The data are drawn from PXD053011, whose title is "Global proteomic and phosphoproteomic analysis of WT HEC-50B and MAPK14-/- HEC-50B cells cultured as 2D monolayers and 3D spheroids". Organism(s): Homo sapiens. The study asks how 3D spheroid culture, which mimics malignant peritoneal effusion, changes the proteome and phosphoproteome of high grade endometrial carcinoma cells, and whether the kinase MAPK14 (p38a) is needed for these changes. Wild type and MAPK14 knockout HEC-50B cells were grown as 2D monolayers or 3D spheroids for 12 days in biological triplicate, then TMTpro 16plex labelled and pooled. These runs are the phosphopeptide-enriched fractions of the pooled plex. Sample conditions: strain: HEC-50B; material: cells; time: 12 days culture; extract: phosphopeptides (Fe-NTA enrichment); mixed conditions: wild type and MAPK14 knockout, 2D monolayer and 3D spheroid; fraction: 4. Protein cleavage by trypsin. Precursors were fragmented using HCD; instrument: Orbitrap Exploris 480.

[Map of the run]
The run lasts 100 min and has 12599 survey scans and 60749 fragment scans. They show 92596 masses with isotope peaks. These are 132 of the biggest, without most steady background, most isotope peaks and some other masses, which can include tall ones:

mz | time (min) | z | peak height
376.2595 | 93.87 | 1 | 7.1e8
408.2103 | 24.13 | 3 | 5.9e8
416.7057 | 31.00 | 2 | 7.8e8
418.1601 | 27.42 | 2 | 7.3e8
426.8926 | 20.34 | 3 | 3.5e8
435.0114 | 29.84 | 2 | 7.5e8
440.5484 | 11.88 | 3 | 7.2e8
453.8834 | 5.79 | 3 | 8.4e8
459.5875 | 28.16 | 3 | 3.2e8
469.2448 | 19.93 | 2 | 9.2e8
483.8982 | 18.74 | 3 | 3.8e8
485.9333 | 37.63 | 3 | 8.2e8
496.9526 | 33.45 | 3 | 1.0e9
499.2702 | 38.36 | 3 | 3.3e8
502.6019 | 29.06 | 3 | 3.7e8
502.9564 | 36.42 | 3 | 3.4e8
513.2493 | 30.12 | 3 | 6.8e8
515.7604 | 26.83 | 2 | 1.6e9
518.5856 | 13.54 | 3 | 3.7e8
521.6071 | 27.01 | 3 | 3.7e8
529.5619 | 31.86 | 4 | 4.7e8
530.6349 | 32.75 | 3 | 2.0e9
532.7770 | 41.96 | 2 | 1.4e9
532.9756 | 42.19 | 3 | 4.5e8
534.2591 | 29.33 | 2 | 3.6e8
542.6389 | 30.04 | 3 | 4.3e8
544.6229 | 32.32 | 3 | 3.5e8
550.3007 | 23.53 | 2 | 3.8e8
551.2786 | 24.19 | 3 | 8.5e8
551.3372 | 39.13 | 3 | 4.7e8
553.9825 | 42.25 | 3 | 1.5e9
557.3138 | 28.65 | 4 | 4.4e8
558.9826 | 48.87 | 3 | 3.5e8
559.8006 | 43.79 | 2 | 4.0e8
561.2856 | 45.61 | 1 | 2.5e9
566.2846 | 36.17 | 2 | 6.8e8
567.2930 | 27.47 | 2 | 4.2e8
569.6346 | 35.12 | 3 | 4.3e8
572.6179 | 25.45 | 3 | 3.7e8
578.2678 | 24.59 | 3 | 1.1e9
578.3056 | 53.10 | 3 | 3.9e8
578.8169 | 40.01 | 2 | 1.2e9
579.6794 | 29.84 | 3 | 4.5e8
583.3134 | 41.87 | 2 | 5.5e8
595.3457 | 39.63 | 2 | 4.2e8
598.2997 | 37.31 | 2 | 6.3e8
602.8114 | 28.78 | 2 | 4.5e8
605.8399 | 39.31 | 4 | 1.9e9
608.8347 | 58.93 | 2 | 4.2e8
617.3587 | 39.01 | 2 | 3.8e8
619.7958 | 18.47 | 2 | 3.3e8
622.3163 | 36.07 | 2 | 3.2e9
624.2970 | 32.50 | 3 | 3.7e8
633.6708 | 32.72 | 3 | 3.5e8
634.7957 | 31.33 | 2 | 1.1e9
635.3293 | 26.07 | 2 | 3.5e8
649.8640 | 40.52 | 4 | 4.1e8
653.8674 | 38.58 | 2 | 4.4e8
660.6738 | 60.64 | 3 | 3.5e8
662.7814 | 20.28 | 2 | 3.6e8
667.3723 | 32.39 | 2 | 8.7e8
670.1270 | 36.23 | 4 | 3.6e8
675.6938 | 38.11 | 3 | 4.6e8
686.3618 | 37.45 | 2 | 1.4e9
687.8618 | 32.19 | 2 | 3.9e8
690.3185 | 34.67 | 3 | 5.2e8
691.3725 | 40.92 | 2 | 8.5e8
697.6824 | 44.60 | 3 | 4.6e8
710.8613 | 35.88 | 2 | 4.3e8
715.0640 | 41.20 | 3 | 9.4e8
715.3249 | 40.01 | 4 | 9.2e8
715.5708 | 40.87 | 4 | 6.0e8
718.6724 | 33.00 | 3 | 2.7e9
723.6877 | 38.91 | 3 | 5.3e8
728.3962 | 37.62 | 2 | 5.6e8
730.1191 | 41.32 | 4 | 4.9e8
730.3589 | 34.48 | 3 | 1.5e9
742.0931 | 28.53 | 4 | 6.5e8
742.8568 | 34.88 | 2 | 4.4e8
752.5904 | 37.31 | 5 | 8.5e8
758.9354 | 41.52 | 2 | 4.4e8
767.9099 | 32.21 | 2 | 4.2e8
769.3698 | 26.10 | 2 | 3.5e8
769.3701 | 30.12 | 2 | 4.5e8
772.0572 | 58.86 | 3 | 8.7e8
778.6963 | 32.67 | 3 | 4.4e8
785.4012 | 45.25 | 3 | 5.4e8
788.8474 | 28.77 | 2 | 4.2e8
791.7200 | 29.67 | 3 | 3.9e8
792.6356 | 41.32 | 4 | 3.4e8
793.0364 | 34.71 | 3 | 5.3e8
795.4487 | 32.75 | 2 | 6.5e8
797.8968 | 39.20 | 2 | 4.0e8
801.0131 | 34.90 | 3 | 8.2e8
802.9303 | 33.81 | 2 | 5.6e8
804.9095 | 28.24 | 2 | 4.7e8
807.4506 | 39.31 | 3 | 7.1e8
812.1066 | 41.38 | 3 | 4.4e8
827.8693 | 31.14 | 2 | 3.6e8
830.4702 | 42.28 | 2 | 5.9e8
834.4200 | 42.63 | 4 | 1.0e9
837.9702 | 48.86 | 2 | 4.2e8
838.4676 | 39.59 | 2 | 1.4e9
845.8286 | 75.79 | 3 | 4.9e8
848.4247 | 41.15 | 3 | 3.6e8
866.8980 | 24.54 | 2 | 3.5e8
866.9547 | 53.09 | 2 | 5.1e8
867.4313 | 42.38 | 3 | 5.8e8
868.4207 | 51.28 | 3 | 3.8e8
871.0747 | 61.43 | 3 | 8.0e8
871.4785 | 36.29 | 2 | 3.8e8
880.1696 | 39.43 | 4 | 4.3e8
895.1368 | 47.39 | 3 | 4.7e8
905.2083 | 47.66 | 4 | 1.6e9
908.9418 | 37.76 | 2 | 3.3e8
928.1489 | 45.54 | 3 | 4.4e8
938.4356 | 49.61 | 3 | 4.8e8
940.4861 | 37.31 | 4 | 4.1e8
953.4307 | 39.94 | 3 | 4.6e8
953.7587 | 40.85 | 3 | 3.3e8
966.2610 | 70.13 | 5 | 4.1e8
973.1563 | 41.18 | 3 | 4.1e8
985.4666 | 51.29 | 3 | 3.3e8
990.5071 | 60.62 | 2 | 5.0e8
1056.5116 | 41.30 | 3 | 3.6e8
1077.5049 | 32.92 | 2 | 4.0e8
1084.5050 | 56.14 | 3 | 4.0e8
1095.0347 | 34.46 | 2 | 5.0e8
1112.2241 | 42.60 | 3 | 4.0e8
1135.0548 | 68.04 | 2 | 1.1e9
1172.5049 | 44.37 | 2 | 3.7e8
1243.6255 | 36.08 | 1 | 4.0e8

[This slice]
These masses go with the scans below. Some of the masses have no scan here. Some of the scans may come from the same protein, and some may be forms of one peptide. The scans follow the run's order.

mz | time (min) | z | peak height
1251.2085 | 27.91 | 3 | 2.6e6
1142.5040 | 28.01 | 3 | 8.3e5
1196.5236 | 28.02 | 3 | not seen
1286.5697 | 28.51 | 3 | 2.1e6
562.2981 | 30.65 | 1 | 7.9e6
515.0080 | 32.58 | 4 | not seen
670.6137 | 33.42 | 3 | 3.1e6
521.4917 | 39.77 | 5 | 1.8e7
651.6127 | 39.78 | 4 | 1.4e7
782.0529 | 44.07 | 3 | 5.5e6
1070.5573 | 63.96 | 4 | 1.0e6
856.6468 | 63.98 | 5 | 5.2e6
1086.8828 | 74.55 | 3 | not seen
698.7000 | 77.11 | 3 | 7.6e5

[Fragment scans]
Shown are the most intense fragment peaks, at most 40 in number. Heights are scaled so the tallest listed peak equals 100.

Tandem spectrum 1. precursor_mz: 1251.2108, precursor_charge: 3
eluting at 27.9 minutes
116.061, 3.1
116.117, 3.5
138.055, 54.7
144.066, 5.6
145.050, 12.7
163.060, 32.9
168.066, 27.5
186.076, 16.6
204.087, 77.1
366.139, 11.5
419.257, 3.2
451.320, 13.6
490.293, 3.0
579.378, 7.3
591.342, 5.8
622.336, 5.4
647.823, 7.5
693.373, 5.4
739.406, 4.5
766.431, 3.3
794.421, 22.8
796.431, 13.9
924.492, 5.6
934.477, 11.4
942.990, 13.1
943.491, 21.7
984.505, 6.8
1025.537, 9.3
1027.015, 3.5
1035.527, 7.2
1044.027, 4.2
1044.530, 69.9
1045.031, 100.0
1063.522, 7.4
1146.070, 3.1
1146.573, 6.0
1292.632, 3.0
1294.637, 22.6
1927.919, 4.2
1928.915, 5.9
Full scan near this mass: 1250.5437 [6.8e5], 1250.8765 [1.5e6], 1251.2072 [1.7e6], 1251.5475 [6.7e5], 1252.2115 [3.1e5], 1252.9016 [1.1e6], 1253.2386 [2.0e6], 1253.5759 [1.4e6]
What each peak is: 451.32 y1; 579.38 y2; 739.41 y3; 796.43 y4; 924.49 y6; 1025.54 y7; 1294.64 y10; 647.82 y10^2; 419.26 b1; 490.29 b2; 591.34 b3; 1146.57 b10; 138.06 HexNAc fragment; 144.07 HexNAc fragment; 168.07 HexNAc-2H2O; 186.08 HexNAc-H2O; 204.09 HexNAc; 366.14 HexHexNAc; 942.99 Y0^2; 1044.53 Y1^2; 1146.07 Y2^2; 943.49 Y0^2+i; 1045.03 Y1^2+i
Match: [+304.2071]-N[+1864.6342]ATPGDTGAGC[+57.0215]QK[+304.2071] selected as M+2 [90%]

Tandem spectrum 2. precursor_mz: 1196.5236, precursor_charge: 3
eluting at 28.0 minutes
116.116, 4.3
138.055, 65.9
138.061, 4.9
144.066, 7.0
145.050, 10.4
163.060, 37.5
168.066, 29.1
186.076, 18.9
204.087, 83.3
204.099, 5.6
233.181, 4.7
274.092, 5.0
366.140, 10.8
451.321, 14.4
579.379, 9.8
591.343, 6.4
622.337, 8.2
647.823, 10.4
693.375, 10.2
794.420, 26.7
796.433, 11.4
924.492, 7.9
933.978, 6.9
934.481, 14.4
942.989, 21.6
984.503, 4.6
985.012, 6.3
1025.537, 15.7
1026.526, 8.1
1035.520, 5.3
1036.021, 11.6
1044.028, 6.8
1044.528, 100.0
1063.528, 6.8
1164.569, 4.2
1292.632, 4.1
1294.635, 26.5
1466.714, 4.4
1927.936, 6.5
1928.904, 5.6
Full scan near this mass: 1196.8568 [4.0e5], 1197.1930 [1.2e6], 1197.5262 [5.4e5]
What each peak is: 451.32 y1; 579.38 y2; 796.43 y4; 924.49 y6; 1025.54 y7; 1294.64 y10; 647.82 y10^2; 1466.71 y12; 591.34 b3; 138.06 HexNAc fragment; 144.07 HexNAc fragment; 168.07 HexNAc-2H2O; 186.08 HexNAc-H2O; 204.09 HexNAc; 366.14 HexHexNAc; 942.99 Y0^2; 1044.53 Y1^2
Match: [+304.2071]-N[+1702.5813]ATPGDTGAGC[+57.0215]QK[+304.2071] [90%]

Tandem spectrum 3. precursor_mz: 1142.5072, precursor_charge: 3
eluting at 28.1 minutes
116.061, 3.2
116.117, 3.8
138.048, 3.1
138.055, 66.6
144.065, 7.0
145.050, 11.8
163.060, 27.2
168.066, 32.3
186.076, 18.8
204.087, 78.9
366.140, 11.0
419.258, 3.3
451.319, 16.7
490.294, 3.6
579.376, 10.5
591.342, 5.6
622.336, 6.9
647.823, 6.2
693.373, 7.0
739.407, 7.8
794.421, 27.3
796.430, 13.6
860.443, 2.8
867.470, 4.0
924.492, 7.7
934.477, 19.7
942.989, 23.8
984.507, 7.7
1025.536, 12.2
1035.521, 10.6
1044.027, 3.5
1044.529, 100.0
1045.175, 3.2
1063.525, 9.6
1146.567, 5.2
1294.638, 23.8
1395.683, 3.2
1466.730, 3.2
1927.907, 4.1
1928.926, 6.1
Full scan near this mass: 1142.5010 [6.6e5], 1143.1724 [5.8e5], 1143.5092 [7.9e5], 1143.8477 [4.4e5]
What each peak is: 451.32 y1; 579.38 y2; 739.41 y3; 796.43 y4; 867.47 y5; 924.49 y6; 1025.54 y7; 1294.64 y10; 647.82 y10^2; 1395.68 y11; 1466.73 y12; 419.26 b1; 490.29 b2; 591.34 b3; 860.44 b6; 1146.57 b10; 138.06 HexNAc fragment; 144.07 HexNAc fragment; 168.07 HexNAc-2H2O; 186.08 HexNAc-H2O; 204.09 HexNAc; 366.14 HexHexNAc; 942.99 Y0^2; 1044.53 Y1^2
Match: [+304.2071]-N[+1540.5285]ATPGDTGAGC[+57.0215]QK[+304.2071] [90%]

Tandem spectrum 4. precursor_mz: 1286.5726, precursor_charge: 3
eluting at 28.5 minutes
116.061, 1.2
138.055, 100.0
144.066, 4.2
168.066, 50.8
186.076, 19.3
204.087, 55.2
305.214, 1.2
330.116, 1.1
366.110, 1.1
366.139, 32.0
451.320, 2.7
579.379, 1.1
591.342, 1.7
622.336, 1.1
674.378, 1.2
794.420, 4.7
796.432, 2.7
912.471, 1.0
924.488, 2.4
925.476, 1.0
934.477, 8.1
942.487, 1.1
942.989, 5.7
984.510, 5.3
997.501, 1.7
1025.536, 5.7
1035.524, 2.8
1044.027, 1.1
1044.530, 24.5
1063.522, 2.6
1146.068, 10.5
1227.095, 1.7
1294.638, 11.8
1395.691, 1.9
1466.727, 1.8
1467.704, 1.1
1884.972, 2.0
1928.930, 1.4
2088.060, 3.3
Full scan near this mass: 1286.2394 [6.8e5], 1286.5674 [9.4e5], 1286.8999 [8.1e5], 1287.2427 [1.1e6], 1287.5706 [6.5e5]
What each peak is: 451.32 y1; 579.38 y2; 796.43 y4; 924.49 y6; 1025.54 y7; 1294.64 y10; 1395.69 y11; 1466.73 y12; 591.34 b3; 138.06 HexNAc fragment; 144.07 HexNAc fragment; 168.07 HexNAc-2H2O; 186.08 HexNAc-H2O; 204.09 HexNAc; 366.14 HexHexNAc; 942.99 Y0^2; 1044.53 Y1^2; 1146.07 Y2^2; 1227.10 Y3^2; 1884.97 Y0; 2088.06 Y1; 305.21 tag ion
Match: [+304.2071]-NATPGDTGAGC[+57.0215]QK[+304.2071] carrying about 1972 Da of N-glycan of unsettled composition, taking the precursor as the M+1 isotope peak [90%]

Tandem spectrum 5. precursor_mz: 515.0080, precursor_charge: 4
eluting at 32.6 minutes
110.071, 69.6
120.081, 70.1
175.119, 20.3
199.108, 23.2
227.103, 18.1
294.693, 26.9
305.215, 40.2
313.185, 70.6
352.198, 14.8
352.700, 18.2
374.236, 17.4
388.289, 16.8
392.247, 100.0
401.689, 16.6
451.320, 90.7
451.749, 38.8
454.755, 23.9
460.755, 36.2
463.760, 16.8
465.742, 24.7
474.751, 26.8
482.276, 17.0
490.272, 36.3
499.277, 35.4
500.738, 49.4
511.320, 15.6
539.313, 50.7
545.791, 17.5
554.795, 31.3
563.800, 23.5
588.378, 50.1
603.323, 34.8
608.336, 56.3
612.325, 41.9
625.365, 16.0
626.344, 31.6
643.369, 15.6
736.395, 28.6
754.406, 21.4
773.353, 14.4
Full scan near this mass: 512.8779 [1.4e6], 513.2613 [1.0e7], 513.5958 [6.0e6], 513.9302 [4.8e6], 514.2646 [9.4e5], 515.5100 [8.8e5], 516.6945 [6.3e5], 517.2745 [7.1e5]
What each peak is: 451.32 y1; 588.38 y2; 294.69 y2^2; 392.25 b1; 539.31 b2; 626.34 b3; 754.41 b4; 454.76 y6-H3PO4^2; 490.27 y7-H3PO4^2; 554.80 y8-H3PO4^2; 603.32 y9-H3PO4^2; 608.34 b3-H2O; 736.40 b4-H2O; 511.32 a2; 199.11 internal PE-CO; 227.10 internal PE; 110.07 Imm-H; 120.08 Imm-F; 305.22 tag ion
Match: [+304.2071]-SFSQPEAGGS[+79.9663]HHK[+304.2071] [95%]

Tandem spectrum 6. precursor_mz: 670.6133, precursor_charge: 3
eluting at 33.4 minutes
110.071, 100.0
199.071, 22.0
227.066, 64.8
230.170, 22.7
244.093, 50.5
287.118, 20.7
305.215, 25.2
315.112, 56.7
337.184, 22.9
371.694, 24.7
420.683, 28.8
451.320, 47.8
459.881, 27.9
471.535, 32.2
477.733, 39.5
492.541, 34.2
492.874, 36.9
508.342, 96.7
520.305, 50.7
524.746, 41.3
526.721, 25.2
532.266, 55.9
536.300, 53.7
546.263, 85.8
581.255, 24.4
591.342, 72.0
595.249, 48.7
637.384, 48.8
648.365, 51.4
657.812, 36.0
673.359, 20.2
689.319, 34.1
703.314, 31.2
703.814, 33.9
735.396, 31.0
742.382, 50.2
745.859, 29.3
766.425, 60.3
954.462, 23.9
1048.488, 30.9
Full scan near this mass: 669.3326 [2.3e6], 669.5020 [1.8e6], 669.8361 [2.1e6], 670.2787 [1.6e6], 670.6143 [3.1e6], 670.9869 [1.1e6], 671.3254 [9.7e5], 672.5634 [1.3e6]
What each peak is: 536.30 b3; 673.36 b4; 337.18 b4^2; 420.68 b5^2; 526.72 b7^2; 595.25 b8^2; 244.09 y2-H2O; 742.38 b5-H3PO4; 371.69 b5-H3PO4^2; 954.46 b7-H3PO4; 477.73 b7-H3PO4^2; 546.26 b8-H3PO4^2; 703.31 b11-H3PO4^2; 315.11 internal PGC[+57.0215]; 110.07 Imm-H; 305.22 tag ion; 703.81 b11-H3PO4^2+i
Match: [+304.2071]-GSSHS[+79.9663]PDHPGC[+57.0215]LMEN selected as M+1 [90%]

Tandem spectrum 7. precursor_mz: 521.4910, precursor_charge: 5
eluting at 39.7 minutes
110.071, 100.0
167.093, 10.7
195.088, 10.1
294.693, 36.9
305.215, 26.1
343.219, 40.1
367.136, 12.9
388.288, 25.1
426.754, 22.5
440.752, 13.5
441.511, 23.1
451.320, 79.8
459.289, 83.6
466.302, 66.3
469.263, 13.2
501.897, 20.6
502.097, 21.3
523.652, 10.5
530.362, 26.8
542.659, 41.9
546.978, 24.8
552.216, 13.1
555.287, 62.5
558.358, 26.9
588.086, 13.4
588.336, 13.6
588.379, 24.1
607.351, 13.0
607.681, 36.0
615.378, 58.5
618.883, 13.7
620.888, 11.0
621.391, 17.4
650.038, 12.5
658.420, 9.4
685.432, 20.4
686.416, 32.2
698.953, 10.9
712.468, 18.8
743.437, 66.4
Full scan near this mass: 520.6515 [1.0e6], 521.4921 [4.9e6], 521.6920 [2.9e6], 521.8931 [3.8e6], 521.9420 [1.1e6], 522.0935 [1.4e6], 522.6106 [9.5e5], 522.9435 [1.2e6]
What each peak is: 451.32 y1; 588.38 y2; 294.69 y2^2; 685.43 y3; 343.22 y3^2; 459.29 b2; 558.36 b3; 615.38 b4; 686.42 b5; 743.44 b6; 440.75 b7^2; 469.26 b8^2; 555.29 b10^2; 546.98 b12^3; 698.95 y7-H3PO4^2; 530.36 a3; 658.42 a5; 501.90 precursor-H3PO4^5; 167.09 internal GH-CO; 195.09 internal GH; 367.14 internal HGGD; 110.07 Imm-H; 305.22 tag ion; 502.10 precursor-H3PO4^5+i
Match: [+304.2071]-PGVGAGHGGDPK[+304.2071]LS[+79.9663]PHK[+304.2071] [99%]

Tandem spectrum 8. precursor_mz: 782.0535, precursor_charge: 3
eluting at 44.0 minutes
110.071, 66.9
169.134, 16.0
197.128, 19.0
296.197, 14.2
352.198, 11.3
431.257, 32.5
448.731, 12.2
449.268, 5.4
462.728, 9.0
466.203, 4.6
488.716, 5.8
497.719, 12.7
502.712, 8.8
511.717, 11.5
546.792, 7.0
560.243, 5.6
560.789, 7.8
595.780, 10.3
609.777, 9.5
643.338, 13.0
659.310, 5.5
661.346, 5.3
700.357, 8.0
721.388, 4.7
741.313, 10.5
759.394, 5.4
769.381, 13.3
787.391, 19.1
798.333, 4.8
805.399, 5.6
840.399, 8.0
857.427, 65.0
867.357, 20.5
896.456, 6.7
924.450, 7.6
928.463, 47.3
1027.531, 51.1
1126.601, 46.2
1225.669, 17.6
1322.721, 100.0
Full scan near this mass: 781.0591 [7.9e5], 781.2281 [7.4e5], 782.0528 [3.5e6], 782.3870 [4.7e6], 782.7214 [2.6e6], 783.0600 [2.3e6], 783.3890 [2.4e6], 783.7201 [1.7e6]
What each peak is: 857.43 y8; 928.46 y9; 1027.53 y10; 1126.60 y11; 1225.67 y12; 1322.72 y13; 741.31 b4; 798.33 b5; 511.72 b7^2; 560.24 b8^2; 609.78 b9^2; 659.31 b10^2; 352.20 y3-NH3; 840.40 y8-NH3; 431.26 b2-H3PO4; 643.34 b4-H3PO4; 700.36 b5-H3PO4; 787.39 b6-H3PO4; 867.36 b6-H2O; 924.45 b7-H3PO4; 462.73 b7-H3PO4^2; 502.71 b7-H2O^2; 560.79 b9-H3PO4^2; 169.13 internal PV-CO; 197.13 internal PV; 296.20 internal PVV; 110.07 Imm-H
Match: [+304.2071]-GS[+79.9663]PDGSHPVVVAPYNGGPPR [99%]

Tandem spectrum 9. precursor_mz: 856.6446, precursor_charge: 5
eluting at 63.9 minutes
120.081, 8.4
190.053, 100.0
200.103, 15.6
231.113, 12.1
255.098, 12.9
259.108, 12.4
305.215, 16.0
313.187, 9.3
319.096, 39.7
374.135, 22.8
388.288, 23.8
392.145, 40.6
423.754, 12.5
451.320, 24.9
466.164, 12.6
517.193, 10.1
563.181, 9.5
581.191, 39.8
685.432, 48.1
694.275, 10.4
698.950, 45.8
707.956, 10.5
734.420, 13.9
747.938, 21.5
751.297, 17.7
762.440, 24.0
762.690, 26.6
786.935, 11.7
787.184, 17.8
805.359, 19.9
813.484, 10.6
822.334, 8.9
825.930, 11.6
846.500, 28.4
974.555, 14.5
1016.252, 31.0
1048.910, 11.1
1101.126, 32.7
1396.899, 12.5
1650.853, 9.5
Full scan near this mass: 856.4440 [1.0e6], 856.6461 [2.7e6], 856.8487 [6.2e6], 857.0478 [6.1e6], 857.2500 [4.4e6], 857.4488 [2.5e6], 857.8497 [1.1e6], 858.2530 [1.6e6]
What each peak is: 451.32 y1; 685.43 y3; 747.94 y7^2; 1048.91 y22^3; 190.05 b1; 319.10 b2; 466.16 b3; 581.19 b4; 694.28 b5; 751.30 b6; 822.33 b7; 1396.90 y7-H3PO4; 698.95 y7-H3PO4^2; 813.48 y10-H3PO4^2; 974.56 y14-H3PO4^2; 1101.13 y17-H3PO4^2; 255.10 b2-CH4SO; 517.19 b4-CH4SO; 563.18 b4-H2O; 200.10 internal GAA; 313.19 internal LGAA; 374.14 internal EFD-H2O; 392.15 internal EFD; 846.50 internal PTSQK[+304.2071]; 120.08 Imm-F; 305.22 tag ion
Match: [+42.0106]-M[+15.9949]EFDLGAALEPTSQK[+304.2071]PGVGAGHGGDPK[+304.2071]LS[+79.9663]PHK[+304.2071] [90%]

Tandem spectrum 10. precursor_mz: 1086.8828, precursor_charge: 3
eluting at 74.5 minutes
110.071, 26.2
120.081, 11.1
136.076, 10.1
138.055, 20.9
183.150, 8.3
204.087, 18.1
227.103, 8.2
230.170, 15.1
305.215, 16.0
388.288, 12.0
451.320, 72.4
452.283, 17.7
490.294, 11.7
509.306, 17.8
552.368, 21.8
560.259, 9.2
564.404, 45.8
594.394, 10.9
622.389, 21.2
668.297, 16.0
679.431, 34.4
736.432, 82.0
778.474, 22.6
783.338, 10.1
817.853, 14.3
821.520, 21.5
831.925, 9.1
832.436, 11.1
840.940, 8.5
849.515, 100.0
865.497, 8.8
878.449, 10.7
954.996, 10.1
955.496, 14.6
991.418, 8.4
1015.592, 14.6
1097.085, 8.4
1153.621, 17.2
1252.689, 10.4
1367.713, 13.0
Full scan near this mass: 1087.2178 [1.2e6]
What each peak is: 451.32 y1; 564.40 y2; 679.43 y3; 1153.62 y7; 1252.69 y8; 1367.71 y9; 452.28 b1; 509.31 b2; 622.39 b3; 736.43 b4; 849.52 b5; 1015.59 b7-H3PO4; 840.94 b13-H3PO4^2; 955.00 b15-H3PO4^2; 594.39 a3; 821.52 a5; 227.10 internal PE; 110.07 Imm-H; 120.08 Imm-F; 305.22 tag ion; 955.50 b15-H3PO4^2+i
Match: [+304.2071]-FGINIPS[+79.9663]PEHSNTIDVC[+57.0215]NTVDIK[+304.2071] [80%]; or [+304.2071]-FGINIPSPEHS[+79.9663]NTIDVC[+57.0215]NTVDIK[+304.2071] [15%]

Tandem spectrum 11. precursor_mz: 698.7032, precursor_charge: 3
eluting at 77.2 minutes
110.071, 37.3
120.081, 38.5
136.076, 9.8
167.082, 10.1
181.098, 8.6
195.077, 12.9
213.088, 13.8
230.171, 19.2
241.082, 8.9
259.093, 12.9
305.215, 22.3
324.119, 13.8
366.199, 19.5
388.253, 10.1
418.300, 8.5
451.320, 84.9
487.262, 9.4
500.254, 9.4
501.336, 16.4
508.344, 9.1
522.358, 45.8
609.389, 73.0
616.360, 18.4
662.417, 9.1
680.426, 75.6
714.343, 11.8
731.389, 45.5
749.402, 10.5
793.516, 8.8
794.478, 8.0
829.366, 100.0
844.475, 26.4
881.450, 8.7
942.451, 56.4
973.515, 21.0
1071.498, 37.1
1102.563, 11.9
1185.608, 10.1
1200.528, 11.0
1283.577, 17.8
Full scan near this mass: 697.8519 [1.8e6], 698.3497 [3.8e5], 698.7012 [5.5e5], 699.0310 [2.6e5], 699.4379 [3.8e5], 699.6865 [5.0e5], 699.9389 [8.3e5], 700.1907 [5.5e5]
What each peak is: 451.32 y1; 522.36 y2; 609.39 y3; 680.43 y4; 793.52 y5; 714.34 b3; 829.37 b4; 942.45 b5; 1071.50 b6; 1200.53 b7; 662.42 y4-H2O; 388.25 y5-H2O^2; 501.34 b2-H3PO4; 616.36 b3-H3PO4; 731.39 b4-H3PO4; 844.48 b5-H3PO4; 973.52 b6-H3PO4; 1102.56 b7-H3PO4; 1283.58 b8-H2O; 241.08 internal EE-H2O; 259.09 internal EE; 305.22 tag ion
Match: [+304.2071]-T[+79.9663]IDDLEETLASAK[+304.2071] [99%]

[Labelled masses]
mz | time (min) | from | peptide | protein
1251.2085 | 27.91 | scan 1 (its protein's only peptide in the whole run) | [+304.2071]-N[+1864.6342]ATPGDTGAGC[+57.0215]QK[+304.2071] selected as M+2 | MUC5AC (rests on one peptide)
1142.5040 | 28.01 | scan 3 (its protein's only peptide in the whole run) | [+304.2071]-N[+1540.5285]ATPGDTGAGC[+57.0215]QK[+304.2071] | MUC5AC (rests on one peptide)
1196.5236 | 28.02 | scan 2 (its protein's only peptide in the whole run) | [+304.2071]-N[+1702.5813]ATPGDTGAGC[+57.0215]QK[+304.2071] | MUC5AC (rests on one peptide)
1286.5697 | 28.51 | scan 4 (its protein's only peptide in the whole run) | [+304.2071]-NATPGDTGAGC[+57.0215]QK[+304.2071] with an N-glycan of about 1972 Da, composition not settled, taking the precursor as the M+1 isotope peak | MUC5AC (rests on one peptide)
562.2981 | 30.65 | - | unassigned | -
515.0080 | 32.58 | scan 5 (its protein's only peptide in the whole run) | [+304.2071]-SFSQPEAGGS[+79.9663]HHK[+304.2071] | HNRNPLL (rests on one peptide)
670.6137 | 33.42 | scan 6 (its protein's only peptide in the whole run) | [+304.2071]-GSSHS[+79.9663]PDHPGC[+57.0215]LMEN selected as M+1 | SNUPN (rests on one peptide)
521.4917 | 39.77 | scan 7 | [+304.2071]-PGVGAGHGGDPK[+304.2071]LS[+79.9663]PHK[+304.2071] | IMUP
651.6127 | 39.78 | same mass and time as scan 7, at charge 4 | [+304.2071]-PGVGAGHGGDPK[+304.2071]LS[+79.9663]PHK[+304.2071] | IMUP
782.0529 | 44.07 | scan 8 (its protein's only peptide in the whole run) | [+304.2071]-GS[+79.9663]PDGSHPVVVAPYNGGPPR | KLF4 (rests on one peptide)
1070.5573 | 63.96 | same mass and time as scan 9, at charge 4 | [+42.0106]-M[+15.9949]EFDLGAALEPTSQK[+304.2071]PGVGAGHGGDPK[+304.2071]LS[+79.9663]PHK[+304.2071] | IMUP
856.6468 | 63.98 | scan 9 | [+42.0106]-M[+15.9949]EFDLGAALEPTSQK[+304.2071]PGVGAGHGGDPK[+304.2071]LS[+79.9663]PHK[+304.2071] | IMUP
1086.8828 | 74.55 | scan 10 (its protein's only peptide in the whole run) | [+304.2071]-FGINIPS[+79.9663]PEHSNTIDVC[+57.0215]NTVDIK[+304.2071] (site uncertain) | MSL2 (rests on one peptide)
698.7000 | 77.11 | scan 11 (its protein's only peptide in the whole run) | [+304.2071]-T[+79.9663]IDDLEETLASAK[+304.2071] | TPM2 (or a close relative) (rests on one peptide)

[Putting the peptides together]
- Scans 7 and 9: 2 peptides of Immortalization up-regulated protein (IMUP, Q9GZP8). These scans cover residues 1-32 of its 106 residues.